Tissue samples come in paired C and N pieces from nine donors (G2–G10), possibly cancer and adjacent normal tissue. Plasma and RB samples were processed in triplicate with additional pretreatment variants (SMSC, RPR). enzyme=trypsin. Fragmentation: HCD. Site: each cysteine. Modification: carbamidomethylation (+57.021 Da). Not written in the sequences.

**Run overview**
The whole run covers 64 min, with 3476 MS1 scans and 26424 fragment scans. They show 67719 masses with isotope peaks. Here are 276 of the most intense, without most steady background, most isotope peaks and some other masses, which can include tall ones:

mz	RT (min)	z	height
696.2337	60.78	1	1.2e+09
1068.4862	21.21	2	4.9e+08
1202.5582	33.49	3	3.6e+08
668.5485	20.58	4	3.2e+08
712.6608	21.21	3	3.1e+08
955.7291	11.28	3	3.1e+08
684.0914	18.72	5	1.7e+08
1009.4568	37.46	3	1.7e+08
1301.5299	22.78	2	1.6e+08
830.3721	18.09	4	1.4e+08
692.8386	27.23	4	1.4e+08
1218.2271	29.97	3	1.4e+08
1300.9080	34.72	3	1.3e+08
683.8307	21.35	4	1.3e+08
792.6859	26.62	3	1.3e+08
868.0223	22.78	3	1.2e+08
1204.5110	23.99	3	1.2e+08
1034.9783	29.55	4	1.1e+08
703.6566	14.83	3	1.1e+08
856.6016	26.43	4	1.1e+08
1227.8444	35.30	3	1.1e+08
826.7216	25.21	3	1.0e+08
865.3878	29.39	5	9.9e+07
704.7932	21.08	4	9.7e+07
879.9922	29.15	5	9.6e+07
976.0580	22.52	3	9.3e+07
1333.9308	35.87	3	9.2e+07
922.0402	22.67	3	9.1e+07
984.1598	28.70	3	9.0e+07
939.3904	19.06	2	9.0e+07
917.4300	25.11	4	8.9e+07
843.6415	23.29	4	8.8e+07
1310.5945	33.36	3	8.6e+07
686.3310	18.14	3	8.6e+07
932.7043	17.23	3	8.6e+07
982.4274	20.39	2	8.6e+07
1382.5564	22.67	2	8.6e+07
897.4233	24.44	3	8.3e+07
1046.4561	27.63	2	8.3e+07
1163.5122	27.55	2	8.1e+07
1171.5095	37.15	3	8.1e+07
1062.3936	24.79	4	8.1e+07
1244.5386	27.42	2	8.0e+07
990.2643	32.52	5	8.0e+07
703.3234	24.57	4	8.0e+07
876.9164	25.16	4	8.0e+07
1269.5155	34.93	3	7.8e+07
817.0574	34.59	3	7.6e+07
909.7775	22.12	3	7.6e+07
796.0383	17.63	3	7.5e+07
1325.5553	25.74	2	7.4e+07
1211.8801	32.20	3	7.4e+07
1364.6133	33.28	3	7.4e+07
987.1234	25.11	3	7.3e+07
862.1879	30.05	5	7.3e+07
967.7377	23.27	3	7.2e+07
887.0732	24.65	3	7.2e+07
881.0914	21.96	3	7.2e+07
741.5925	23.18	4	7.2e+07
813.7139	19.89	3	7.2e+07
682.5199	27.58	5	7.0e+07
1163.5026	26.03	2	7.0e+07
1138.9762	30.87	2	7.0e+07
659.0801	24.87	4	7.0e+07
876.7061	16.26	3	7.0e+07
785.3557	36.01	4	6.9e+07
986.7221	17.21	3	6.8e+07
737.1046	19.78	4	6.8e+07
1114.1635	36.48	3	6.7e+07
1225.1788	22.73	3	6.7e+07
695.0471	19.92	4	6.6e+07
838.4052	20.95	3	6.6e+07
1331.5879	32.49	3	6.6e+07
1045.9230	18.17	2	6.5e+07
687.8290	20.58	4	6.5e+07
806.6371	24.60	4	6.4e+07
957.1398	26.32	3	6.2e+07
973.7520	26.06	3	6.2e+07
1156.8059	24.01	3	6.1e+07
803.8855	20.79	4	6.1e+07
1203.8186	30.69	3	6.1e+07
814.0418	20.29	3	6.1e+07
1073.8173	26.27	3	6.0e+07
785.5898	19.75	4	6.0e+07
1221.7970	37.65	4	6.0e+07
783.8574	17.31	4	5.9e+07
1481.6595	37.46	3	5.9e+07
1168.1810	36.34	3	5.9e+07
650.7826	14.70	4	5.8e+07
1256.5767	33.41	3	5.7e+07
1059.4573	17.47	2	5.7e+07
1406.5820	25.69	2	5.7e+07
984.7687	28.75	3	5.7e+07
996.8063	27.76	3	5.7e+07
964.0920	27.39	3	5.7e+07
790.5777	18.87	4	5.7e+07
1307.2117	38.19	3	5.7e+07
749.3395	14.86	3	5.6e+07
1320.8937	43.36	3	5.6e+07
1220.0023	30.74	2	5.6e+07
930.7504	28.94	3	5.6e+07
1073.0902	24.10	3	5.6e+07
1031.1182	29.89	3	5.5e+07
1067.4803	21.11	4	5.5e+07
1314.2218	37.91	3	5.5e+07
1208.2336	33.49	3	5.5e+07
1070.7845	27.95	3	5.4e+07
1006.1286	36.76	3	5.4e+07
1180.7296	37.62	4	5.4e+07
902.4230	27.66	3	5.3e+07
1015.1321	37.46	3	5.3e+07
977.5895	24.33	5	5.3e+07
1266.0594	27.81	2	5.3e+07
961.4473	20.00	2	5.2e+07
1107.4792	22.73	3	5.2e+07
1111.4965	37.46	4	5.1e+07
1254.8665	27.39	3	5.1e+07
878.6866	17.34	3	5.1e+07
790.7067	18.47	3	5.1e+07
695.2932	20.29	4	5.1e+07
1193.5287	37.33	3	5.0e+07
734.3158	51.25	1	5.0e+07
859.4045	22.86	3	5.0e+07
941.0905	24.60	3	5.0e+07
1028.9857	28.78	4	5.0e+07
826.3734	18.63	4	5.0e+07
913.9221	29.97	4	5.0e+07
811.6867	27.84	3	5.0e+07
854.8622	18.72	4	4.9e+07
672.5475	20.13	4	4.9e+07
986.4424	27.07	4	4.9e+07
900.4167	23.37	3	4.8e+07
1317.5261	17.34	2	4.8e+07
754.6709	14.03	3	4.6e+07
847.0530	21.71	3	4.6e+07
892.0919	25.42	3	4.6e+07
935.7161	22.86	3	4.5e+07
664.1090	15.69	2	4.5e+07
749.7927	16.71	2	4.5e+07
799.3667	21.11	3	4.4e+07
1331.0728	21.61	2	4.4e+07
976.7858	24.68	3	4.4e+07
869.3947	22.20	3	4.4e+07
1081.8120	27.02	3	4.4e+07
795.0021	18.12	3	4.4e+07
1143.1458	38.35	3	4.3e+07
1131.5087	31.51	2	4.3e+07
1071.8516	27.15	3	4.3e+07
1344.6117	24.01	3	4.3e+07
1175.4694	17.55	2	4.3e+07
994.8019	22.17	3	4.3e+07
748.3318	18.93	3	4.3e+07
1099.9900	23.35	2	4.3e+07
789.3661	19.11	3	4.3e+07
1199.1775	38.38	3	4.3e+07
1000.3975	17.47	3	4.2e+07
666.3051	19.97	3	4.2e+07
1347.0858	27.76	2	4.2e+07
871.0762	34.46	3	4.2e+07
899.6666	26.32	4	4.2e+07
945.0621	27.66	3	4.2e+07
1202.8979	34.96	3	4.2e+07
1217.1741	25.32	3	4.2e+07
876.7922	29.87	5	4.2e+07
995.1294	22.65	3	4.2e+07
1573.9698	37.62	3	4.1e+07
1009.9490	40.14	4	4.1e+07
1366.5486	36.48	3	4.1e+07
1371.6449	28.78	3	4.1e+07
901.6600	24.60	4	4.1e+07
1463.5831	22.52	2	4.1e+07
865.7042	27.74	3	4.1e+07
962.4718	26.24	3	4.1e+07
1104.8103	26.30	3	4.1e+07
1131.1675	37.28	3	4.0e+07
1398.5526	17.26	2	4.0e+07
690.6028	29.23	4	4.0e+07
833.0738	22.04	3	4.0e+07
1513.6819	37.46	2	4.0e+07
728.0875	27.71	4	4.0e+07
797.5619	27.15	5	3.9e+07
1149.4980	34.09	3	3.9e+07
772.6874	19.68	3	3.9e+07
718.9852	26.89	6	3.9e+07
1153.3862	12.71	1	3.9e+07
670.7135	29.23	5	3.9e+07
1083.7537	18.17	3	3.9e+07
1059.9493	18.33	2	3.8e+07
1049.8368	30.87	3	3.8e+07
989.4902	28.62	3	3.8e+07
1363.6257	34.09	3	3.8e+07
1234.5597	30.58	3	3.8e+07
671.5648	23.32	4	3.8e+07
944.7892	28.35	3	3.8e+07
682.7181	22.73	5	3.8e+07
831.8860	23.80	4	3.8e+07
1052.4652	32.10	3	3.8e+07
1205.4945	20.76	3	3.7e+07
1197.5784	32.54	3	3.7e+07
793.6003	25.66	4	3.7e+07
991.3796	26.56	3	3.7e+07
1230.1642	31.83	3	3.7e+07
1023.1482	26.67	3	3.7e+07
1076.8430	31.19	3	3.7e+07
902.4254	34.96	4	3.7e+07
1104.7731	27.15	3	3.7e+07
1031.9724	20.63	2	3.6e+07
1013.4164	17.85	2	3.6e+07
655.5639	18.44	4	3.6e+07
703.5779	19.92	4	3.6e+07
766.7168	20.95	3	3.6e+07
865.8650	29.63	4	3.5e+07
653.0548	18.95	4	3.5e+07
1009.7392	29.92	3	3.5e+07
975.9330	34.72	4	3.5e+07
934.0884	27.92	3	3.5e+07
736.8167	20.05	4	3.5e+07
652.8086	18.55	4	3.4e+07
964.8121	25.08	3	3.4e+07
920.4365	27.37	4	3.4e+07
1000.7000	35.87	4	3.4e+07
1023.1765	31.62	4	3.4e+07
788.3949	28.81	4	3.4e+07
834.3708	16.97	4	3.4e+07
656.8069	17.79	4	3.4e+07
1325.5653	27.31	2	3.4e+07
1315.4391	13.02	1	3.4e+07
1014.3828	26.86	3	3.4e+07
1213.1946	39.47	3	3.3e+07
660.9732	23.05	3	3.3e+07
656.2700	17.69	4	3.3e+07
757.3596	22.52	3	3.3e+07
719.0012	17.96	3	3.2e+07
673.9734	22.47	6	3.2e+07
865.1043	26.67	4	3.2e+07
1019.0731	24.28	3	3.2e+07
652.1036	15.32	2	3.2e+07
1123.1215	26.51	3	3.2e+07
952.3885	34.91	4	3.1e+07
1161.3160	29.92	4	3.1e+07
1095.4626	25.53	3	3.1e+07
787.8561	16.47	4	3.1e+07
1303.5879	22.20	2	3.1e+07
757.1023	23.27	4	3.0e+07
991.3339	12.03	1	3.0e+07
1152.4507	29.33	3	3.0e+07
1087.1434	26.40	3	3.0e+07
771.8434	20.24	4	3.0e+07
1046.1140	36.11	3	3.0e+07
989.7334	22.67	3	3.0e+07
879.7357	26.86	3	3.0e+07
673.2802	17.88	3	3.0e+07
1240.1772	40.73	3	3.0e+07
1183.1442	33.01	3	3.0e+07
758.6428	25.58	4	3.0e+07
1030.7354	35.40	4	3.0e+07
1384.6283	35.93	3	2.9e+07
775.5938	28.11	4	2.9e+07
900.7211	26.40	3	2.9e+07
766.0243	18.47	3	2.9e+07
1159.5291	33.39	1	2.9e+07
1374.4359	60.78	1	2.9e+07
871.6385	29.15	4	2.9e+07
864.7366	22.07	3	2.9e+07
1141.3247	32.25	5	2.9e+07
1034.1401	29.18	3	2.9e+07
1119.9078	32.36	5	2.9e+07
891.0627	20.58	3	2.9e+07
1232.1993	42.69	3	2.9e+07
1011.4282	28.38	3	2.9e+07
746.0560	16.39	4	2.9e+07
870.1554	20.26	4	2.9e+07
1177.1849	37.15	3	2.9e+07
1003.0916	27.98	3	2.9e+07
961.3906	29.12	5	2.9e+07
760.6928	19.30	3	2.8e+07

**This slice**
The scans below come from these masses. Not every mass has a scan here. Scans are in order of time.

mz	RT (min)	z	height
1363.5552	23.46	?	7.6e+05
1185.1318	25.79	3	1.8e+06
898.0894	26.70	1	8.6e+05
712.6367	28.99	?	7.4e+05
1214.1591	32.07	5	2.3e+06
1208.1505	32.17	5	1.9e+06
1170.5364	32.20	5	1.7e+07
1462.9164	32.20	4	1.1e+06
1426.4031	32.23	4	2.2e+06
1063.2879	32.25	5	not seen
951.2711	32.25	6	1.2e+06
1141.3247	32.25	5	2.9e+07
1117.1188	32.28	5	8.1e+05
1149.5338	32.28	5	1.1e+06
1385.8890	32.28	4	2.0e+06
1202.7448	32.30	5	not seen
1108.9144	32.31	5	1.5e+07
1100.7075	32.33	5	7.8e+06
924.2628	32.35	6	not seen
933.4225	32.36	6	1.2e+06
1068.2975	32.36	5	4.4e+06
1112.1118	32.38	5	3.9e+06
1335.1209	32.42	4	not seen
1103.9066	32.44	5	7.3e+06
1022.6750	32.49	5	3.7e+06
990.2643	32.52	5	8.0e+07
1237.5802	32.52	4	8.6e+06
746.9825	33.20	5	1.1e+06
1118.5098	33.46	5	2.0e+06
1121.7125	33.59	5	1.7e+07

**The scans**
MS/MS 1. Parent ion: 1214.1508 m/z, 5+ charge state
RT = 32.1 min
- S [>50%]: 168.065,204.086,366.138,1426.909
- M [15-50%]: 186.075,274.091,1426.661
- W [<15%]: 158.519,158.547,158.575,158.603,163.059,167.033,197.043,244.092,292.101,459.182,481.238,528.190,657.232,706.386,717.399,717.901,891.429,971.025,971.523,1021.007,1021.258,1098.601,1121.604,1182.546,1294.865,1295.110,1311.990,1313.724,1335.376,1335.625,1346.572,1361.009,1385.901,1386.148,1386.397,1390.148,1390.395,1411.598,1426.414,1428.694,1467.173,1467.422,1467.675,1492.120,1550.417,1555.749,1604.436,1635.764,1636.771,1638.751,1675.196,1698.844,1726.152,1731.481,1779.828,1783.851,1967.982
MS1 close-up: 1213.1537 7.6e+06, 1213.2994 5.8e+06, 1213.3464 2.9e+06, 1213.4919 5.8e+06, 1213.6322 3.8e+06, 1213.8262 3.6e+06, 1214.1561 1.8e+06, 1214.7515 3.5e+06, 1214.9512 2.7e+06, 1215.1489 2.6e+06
Candidate sequences: not identified

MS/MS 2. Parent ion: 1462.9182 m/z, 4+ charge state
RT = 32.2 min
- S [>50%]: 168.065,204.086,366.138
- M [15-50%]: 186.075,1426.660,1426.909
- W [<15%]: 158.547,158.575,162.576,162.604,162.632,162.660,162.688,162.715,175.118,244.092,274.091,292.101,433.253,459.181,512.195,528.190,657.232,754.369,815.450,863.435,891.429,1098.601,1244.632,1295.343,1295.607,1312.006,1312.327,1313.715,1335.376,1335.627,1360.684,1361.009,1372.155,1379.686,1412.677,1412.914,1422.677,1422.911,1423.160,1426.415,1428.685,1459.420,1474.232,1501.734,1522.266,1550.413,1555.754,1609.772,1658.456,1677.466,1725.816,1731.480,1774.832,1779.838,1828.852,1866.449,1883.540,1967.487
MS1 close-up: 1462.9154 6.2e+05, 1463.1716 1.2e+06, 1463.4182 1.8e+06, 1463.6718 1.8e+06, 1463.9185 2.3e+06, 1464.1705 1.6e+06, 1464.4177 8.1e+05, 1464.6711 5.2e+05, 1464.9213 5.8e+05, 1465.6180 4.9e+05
Candidate sequences:
1) DQNTPVVHPPPTPGSCGHGGVVNISKPSVVQLNWR carrying about 2118 Da of N-glycan of unsettled composition	0.90
Fragment ions: oxonium HexNAc-2H2O at 168.065, y1 at 175.118, oxonium HexNAc-H2O at 186.075, oxonium HexNAc at 204.086, b2 at 244.092, oxonium HexHexNAc at 366.138, internal PVVH at 433.253, b4 at 459.181, oxonium HexHexNAcFuc at 512.195, oxonium Hex2HexNAc at 528.190, b7 at 754.369, y6 at 815.450, a8 at 863.435, b8 at 891.429, y9 at 1098.601, Y1+Fuc+++ at 1360.684, Y1+Fuc+++ M+1 at 1361.009, Y2+++ at 1379.686, Y1++ at 1967.487

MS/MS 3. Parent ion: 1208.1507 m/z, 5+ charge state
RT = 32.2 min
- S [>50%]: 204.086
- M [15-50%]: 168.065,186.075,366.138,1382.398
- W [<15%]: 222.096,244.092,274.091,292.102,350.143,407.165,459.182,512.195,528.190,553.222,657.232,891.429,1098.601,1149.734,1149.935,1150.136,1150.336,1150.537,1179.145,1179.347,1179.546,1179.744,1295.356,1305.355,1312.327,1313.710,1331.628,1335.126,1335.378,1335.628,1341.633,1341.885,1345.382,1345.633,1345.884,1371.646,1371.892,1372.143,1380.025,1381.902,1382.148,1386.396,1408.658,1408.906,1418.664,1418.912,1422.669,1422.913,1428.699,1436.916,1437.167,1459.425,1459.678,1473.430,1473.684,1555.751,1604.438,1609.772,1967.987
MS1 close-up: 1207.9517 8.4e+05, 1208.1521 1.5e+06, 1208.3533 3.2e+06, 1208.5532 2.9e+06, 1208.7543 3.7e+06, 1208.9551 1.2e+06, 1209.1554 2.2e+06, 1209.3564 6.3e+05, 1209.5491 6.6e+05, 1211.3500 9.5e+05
Candidate sequences: unidentified

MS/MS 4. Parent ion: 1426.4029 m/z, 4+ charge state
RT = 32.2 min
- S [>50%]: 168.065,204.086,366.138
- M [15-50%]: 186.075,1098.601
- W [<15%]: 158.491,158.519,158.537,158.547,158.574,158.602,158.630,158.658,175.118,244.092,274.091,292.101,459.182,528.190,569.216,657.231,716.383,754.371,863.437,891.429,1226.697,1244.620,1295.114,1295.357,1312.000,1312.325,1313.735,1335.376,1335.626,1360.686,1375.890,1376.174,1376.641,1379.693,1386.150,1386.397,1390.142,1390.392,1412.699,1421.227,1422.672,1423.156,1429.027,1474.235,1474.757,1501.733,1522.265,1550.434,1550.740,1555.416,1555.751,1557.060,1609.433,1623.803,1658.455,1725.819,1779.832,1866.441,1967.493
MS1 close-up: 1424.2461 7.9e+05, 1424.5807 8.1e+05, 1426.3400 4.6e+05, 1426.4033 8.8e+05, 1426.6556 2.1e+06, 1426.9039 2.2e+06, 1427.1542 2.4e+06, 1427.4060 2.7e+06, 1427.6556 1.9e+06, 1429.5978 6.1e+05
Candidate sequences:
1) DQNTPVVHPPPTPGSCGHGGVVNISKPSVVQLNWR, glycosylated (about 1972 Da of glycan, composition uncertain)	0.90
Fragment ions: oxonium HexNAc-2H2O at 168.065, y1 at 175.118, oxonium HexNAc-H2O at 186.075, oxonium HexNAc at 204.086, b2 at 244.092, oxonium HexHexNAc at 366.138, b4 at 459.182, oxonium Hex2HexNAc at 528.190, y5 at 716.383, b7 at 754.371, a8 at 863.437, b8 at 891.429, y9 at 1098.601, y10 at 1226.697, Y1+++ at 1312.000, Y1+++ M+1 at 1312.325, y11 at 1313.735, Y1+Fuc+++ at 1360.686, Y2+++ at 1379.693, Y1++ at 1967.493

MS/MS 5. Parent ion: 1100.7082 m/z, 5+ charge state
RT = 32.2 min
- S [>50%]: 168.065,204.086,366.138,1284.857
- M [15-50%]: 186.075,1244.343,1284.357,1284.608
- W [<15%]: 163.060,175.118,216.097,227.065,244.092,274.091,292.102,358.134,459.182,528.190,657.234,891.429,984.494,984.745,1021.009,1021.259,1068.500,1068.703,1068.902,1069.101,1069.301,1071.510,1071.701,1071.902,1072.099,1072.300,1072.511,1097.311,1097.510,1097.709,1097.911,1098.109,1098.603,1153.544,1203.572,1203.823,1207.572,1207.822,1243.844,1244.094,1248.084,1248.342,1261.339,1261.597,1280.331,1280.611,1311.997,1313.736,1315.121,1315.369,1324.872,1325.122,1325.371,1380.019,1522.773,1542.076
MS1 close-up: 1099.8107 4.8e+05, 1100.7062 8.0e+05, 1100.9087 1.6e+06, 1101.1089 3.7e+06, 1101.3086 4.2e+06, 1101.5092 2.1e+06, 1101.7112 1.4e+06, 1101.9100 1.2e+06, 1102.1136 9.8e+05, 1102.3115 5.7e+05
Candidate sequences: no confident match

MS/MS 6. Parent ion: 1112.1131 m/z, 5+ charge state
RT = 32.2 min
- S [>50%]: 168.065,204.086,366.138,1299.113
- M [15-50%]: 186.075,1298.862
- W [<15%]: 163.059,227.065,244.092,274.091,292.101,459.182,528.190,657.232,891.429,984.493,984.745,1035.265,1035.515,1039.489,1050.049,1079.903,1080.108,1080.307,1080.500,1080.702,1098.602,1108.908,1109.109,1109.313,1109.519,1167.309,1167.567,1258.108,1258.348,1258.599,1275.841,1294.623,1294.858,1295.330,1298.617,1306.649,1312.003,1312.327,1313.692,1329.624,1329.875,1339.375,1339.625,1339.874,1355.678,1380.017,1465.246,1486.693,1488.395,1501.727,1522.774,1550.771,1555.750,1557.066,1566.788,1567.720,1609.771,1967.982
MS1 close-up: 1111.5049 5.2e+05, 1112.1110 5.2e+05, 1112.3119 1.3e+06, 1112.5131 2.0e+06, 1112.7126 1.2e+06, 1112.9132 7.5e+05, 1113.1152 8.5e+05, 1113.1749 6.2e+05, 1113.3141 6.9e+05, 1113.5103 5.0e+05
Candidate sequences: not identified

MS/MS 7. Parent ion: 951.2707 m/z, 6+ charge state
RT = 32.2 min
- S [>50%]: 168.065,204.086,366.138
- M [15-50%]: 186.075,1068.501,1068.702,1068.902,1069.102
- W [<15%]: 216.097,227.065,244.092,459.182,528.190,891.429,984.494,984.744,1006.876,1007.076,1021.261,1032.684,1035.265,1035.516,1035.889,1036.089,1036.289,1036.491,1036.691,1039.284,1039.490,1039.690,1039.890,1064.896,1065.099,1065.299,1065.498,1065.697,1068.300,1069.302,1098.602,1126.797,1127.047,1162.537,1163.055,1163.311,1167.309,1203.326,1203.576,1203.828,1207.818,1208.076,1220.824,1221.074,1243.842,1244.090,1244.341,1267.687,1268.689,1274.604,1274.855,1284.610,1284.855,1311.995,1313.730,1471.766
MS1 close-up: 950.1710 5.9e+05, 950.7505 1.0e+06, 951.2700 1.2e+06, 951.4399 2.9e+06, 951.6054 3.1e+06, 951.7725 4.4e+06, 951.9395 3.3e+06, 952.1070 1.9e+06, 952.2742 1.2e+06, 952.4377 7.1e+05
Candidate sequences: not identified

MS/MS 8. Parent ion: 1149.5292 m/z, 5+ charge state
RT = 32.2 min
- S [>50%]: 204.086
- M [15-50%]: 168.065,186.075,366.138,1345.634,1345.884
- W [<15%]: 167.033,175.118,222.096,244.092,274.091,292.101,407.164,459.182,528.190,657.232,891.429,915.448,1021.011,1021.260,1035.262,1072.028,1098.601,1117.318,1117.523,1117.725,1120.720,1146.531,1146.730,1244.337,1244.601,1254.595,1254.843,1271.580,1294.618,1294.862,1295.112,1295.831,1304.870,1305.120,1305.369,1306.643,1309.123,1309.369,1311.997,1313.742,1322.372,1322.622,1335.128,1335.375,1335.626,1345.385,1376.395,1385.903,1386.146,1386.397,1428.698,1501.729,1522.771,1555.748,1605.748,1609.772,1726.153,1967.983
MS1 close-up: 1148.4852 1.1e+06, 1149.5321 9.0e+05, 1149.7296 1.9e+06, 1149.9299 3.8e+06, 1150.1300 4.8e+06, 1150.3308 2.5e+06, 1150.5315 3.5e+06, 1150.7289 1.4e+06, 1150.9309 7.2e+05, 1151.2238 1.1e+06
Candidate sequences: none found

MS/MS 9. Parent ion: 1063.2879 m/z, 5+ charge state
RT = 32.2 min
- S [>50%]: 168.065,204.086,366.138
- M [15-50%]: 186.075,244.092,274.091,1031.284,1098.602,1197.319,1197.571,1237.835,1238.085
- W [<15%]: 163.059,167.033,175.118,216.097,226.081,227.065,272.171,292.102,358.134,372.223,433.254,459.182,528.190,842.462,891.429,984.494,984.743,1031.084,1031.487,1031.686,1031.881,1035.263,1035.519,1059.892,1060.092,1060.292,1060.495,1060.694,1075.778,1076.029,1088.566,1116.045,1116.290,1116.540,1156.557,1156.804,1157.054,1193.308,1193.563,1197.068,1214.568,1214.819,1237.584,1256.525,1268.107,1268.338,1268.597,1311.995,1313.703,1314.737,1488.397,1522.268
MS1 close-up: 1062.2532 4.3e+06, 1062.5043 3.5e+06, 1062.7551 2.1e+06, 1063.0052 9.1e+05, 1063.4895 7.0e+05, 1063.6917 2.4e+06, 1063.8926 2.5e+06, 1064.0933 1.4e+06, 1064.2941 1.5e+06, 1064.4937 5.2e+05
Candidate sequences: none found

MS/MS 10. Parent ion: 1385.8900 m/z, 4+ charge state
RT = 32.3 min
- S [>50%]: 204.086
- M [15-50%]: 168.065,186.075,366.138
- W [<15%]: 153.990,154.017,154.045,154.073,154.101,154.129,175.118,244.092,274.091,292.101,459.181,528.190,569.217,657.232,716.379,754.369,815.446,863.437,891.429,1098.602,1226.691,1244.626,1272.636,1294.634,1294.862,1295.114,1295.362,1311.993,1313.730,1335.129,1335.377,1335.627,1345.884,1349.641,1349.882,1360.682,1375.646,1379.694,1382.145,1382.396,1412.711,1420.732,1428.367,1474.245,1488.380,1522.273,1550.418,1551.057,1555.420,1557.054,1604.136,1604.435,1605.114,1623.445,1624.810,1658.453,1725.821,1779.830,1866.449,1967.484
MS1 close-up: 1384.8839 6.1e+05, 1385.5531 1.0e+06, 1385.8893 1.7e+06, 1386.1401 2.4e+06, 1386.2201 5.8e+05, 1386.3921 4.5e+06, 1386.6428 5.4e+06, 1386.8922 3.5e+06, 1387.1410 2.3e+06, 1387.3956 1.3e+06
Candidate sequences:
1) DQNTPVVHPPPTPGSCGHGGVVNISKPSVVQLNWR, glycosylated (about 1810 Da of glycan, composition uncertain)	0.90
Fragment ions: oxonium HexNAc-2H2O at 168.065, y1 at 175.118, oxonium HexNAc-H2O at 186.075, oxonium HexNAc at 204.086, b2 at 244.092, oxonium HexHexNAc at 366.138, b4 at 459.181, oxonium Hex2HexNAc at 528.190, y5 at 716.379, b7 at 754.369, y6 at 815.446, a8 at 863.437, b8 at 891.429, y9 at 1098.602, y10 at 1226.691, Y1+++ at 1311.993, y11 at 1313.730, Y1+Fuc+++ at 1360.682, y27++ at 1420.732, Y2+Fuc+++ at 1428.367, Y1++ at 1967.484

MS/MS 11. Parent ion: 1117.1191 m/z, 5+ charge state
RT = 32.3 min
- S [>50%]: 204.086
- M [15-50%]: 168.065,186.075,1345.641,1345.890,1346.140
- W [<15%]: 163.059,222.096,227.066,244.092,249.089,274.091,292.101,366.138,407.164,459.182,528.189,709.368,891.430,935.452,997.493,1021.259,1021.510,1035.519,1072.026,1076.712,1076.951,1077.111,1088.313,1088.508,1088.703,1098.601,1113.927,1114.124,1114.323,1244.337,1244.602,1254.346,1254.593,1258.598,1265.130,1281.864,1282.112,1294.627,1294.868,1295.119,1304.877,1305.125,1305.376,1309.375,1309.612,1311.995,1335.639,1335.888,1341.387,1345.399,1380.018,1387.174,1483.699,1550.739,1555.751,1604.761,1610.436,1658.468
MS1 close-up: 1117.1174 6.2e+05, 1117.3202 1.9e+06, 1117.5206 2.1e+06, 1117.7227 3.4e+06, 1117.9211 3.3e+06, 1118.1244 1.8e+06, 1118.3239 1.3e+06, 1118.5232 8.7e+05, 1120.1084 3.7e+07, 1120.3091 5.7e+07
Candidate sequences: none found

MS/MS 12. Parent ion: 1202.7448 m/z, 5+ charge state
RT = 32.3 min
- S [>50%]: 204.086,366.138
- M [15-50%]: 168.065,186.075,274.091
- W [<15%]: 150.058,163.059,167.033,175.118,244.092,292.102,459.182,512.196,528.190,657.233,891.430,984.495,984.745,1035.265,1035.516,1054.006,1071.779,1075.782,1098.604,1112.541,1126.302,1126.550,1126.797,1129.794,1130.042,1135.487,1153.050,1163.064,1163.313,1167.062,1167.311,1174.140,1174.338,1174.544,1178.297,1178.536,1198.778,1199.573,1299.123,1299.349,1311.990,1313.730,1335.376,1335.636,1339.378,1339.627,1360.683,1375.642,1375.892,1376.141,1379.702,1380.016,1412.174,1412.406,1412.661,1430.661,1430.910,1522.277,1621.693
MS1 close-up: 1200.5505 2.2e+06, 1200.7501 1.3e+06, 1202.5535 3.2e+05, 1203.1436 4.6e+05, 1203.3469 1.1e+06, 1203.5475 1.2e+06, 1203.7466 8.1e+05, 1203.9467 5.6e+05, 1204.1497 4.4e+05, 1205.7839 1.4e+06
Candidate sequences: not identified

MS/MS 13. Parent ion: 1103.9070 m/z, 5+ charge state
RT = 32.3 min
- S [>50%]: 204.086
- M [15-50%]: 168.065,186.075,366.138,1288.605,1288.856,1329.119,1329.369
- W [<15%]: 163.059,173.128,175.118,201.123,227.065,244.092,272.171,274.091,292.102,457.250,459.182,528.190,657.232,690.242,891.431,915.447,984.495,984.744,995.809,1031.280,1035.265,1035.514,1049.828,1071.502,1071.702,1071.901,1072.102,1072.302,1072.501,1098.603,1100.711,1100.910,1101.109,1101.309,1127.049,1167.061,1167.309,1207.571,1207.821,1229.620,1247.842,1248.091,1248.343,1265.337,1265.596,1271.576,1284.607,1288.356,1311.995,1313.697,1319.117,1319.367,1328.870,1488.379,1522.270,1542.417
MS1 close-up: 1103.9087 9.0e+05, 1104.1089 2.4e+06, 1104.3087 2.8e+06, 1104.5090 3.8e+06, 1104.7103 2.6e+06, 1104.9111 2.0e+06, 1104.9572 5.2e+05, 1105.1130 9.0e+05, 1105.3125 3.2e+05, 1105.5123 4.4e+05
Candidate sequences: not identified

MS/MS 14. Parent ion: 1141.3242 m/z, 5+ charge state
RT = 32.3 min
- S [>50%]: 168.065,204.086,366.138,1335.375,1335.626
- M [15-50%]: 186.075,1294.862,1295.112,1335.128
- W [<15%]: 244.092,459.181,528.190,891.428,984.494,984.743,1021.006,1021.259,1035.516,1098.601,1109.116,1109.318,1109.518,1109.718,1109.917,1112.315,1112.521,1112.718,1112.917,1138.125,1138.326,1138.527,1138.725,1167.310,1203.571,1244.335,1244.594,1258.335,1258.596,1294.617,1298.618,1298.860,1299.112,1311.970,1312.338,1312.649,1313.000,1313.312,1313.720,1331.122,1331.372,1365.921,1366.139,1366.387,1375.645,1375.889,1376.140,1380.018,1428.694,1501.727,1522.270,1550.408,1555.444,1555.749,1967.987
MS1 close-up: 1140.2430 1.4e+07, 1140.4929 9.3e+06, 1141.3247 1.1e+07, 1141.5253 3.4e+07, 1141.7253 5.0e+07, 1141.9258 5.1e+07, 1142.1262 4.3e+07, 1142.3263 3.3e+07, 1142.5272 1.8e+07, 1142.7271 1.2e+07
Candidate sequences: no confident match

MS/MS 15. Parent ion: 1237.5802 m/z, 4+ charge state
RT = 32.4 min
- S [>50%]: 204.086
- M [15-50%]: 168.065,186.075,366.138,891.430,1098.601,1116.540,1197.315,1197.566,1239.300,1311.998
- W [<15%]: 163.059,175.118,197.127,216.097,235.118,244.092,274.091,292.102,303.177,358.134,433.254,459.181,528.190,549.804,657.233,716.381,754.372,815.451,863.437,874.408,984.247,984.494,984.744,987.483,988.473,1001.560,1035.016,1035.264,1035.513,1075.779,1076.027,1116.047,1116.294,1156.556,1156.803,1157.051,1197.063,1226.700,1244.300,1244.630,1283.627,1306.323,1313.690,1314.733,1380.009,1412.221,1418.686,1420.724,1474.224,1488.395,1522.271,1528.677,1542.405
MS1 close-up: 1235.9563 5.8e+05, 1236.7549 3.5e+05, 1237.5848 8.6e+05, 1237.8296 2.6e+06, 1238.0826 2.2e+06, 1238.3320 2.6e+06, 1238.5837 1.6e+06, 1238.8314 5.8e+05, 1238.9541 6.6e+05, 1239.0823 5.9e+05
Candidate sequences:
1) DQNTPVVHPPPTPGSCGHGGVVNISKPSVVQLNWR with an N-glycan of about 1216 Da, composition not settled	0.90
Fragment ions: oxonium HexNAc-2H2O at 168.065, y1 at 175.118, oxonium HexNAc-H2O at 186.075, internal PV at 197.127, oxonium HexNAc at 204.086, a2 at 216.097, internal HP at 235.118, b2 at 244.092, b3 at 358.134, oxonium HexHexNAc at 366.138, internal PVVH at 433.254, b4 at 459.181, oxonium Hex2HexNAc at 528.190, y9++ at 549.804, y5 at 716.381, b7 at 754.372, y6 at 815.451, a8 at 863.437, b8-NH3 at 874.408, b8 at 891.430, Y1++++ at 984.247, Y1++++ M+1 at 984.494, Y1++++ M+2 at 984.744, b9 at 988.473, y8 at 1001.560, Y2++++ at 1035.016, Y2++++ M+1 at 1035.264, Y2++++ M+2 at 1035.513, y9 at 1098.601, Y4++++ at 1116.047, Y4++++ M+1 at 1116.294, Y4++++ M+2 at 1116.540, Y5++++ at 1156.556, Y5++++ M+1 at 1156.803, Y5++++ M+2 at 1157.051, y10 at 1226.700, Y0+++ at 1244.300, Y0+++ M+1 at 1244.630, b12 at 1283.627, Y1+++ at 1311.998, y27-NH3++ at 1412.221, y27++ at 1420.724

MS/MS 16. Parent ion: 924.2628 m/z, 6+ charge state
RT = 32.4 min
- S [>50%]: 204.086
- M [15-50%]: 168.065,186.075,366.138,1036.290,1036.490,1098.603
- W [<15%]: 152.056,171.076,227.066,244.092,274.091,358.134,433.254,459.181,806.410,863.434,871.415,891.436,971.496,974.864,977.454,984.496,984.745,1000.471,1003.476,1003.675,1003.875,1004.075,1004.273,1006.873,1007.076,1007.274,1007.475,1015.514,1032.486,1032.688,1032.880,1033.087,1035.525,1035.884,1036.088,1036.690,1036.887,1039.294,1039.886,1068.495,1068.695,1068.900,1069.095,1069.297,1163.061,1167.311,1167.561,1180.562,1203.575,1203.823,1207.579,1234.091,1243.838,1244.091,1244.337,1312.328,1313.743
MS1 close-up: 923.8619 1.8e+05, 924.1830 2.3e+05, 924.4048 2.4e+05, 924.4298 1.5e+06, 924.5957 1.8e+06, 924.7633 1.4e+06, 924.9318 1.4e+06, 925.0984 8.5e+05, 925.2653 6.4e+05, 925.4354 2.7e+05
Candidate sequences: no peptide assigned

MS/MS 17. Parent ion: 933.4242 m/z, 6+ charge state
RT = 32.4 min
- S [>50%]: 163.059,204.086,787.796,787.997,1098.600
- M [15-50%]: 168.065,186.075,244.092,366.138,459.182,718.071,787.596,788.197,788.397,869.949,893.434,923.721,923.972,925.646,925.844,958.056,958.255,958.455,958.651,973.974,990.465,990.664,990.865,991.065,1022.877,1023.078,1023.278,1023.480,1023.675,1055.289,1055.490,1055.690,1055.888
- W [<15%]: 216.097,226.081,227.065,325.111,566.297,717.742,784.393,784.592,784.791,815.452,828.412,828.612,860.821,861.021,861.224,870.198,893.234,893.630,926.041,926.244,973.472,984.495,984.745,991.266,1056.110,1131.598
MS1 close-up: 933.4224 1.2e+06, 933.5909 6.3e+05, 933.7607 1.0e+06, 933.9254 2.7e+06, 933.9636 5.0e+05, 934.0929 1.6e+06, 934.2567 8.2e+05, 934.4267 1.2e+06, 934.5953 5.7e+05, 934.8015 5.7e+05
Candidate sequences: unknown

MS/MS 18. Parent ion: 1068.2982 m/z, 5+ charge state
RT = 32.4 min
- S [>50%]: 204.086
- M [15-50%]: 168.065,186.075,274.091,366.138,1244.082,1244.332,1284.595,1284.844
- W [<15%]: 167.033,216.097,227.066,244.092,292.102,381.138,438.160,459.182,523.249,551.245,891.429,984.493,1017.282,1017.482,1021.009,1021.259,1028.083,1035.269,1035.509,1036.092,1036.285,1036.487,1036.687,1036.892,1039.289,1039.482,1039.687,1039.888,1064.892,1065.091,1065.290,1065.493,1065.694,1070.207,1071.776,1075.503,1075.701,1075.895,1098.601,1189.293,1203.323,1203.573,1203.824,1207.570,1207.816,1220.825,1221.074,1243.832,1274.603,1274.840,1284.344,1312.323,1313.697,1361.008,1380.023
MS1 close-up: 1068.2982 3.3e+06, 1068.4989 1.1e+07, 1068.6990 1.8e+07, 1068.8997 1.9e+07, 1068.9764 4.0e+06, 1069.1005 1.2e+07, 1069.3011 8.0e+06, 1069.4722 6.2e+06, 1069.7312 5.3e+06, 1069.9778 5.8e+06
Candidate sequences: not identified

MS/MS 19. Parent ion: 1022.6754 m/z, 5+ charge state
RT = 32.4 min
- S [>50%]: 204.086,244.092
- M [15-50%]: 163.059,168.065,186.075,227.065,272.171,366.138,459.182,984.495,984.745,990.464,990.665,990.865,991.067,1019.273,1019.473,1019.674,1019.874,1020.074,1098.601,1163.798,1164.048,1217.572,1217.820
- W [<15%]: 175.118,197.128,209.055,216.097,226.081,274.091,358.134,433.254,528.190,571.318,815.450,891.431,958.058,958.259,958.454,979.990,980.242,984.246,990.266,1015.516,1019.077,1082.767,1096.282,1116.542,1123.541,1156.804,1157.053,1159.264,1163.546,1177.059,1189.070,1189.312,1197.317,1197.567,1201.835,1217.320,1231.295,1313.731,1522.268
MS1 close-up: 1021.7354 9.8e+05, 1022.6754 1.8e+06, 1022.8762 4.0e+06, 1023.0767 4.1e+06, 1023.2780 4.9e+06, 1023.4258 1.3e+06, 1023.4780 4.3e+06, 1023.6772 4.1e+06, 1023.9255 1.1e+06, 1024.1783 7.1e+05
Candidate sequences: no reliable match

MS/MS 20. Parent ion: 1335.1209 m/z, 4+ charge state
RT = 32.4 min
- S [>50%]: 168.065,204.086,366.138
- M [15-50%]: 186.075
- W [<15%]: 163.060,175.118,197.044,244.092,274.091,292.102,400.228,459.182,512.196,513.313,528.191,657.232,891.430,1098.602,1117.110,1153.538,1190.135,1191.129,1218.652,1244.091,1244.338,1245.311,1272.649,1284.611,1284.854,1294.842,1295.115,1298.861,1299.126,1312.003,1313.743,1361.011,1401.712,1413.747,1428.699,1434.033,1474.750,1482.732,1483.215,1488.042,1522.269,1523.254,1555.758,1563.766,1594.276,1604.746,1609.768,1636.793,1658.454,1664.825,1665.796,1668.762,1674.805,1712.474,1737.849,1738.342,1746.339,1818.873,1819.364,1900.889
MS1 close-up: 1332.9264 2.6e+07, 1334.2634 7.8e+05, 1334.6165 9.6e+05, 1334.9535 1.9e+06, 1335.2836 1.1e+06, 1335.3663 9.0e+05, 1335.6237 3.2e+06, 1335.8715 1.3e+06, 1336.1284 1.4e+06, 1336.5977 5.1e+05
Candidate sequences: unidentified

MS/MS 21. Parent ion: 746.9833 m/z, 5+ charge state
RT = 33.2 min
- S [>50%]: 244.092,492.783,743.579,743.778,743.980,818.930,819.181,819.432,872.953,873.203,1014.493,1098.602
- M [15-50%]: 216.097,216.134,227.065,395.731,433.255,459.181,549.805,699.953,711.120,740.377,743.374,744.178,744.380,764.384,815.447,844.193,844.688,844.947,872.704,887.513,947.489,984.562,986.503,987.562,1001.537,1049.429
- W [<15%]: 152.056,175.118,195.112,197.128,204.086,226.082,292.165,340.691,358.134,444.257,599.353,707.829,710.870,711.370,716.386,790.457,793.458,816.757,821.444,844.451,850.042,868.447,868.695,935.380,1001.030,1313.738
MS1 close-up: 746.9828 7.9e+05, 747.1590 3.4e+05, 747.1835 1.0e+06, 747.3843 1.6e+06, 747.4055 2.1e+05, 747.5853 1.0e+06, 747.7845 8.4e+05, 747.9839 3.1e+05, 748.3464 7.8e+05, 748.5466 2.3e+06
Candidate sequences:
1) DQNTPVVHPPPTPGSCGHGGVVNISKPSVVQLNWR	0.90
Fragment ions: y1 at 175.118, a2 at 216.097, b2-H2O at 226.082, b2-NH3 at 227.065, b2 at 244.092, internal PPP at 292.165, b3 at 358.134, internal PVVH at 433.255, b4 at 459.181, y9++ at 549.805, y5 at 716.386, parent-H2O^5 at 743.374, parent-NH3^5 at 743.579, parent-NH3^5 M+1 at 743.778, parent-NH3^5 M+2 at 743.980, parent-NH3^5 M+3 at 744.178, y6 at 815.447, y23+++ at 816.757, y27+++ at 947.489, y9 at 1098.602, y11 at 1313.738

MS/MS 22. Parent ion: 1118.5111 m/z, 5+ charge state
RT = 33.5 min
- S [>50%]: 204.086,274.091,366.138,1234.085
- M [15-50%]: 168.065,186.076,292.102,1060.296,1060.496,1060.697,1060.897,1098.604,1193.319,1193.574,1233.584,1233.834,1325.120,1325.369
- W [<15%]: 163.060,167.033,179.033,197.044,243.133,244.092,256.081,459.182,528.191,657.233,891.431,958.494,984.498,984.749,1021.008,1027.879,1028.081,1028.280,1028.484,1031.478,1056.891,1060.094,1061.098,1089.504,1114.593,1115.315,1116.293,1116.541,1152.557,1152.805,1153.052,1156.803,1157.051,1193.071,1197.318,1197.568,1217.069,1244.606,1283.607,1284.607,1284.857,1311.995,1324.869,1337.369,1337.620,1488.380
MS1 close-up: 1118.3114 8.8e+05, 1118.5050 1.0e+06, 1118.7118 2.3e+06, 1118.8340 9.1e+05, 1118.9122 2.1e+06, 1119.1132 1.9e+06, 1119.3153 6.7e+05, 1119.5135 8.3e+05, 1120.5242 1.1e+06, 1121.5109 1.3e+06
Candidate sequences: not identified

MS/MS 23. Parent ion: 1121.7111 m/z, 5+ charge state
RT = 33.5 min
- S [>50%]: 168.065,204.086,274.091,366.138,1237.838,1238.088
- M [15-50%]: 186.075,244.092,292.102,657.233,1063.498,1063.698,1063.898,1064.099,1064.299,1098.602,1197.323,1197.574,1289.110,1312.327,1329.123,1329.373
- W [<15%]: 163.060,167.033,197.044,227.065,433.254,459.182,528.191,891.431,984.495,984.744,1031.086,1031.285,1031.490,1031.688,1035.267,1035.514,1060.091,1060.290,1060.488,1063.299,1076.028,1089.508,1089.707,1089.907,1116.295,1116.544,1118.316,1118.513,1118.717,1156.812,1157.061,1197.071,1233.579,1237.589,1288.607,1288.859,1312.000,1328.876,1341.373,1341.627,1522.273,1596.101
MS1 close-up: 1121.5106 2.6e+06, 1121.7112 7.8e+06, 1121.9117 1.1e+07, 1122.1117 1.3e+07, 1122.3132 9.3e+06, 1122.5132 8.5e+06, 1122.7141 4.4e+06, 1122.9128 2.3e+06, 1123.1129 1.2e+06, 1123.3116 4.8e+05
Candidate sequences: unassigned

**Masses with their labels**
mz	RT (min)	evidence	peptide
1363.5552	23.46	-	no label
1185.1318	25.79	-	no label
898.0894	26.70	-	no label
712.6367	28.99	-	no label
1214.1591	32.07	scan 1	no label
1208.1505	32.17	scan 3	no label
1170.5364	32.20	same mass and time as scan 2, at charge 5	DQNTPVVHPPPTPGSCGHGGVVNISKPSVVQLNWR plus an N-glycan near 2118 Da; its composition is open
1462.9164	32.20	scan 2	DQNTPVVHPPPTPGSCGHGGVVNISKPSVVQLNWR with an N-glycan of about 2118 Da, composition not settled
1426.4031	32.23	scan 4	DQNTPVVHPPPTPGSCGHGGVVNISKPSVVQLNWR carrying about 1972 Da of N-glycan of unsettled composition
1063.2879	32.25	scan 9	no label
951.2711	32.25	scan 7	no label
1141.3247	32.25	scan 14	no label
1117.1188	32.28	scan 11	no label
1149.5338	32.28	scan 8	no label
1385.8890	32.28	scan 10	DQNTPVVHPPPTPGSCGHGGVVNISKPSVVQLNWR carrying about 1810 Da of N-glycan of unsettled composition
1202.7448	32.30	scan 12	no label
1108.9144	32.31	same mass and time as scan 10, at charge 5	DQNTPVVHPPPTPGSCGHGGVVNISKPSVVQLNWR with an N-glycan of about 1810 Da, composition not settled
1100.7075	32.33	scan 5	no label
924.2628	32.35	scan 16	no label
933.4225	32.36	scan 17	no label
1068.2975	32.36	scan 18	no label
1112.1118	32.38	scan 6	no label
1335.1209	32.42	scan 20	no label
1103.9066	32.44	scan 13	no label
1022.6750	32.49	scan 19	no label
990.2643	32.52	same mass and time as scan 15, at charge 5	DQNTPVVHPPPTPGSCGHGGVVNISKPSVVQLNWR carrying about 1216 Da of N-glycan of unsettled composition
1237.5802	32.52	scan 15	DQNTPVVHPPPTPGSCGHGGVVNISKPSVVQLNWR with an N-glycan of about 1216 Da, composition not settled
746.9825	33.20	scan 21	DQNTPVVHPPPTPGSCGHGGVVNISKPSVVQLNWR
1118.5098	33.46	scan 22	no label
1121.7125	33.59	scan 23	no label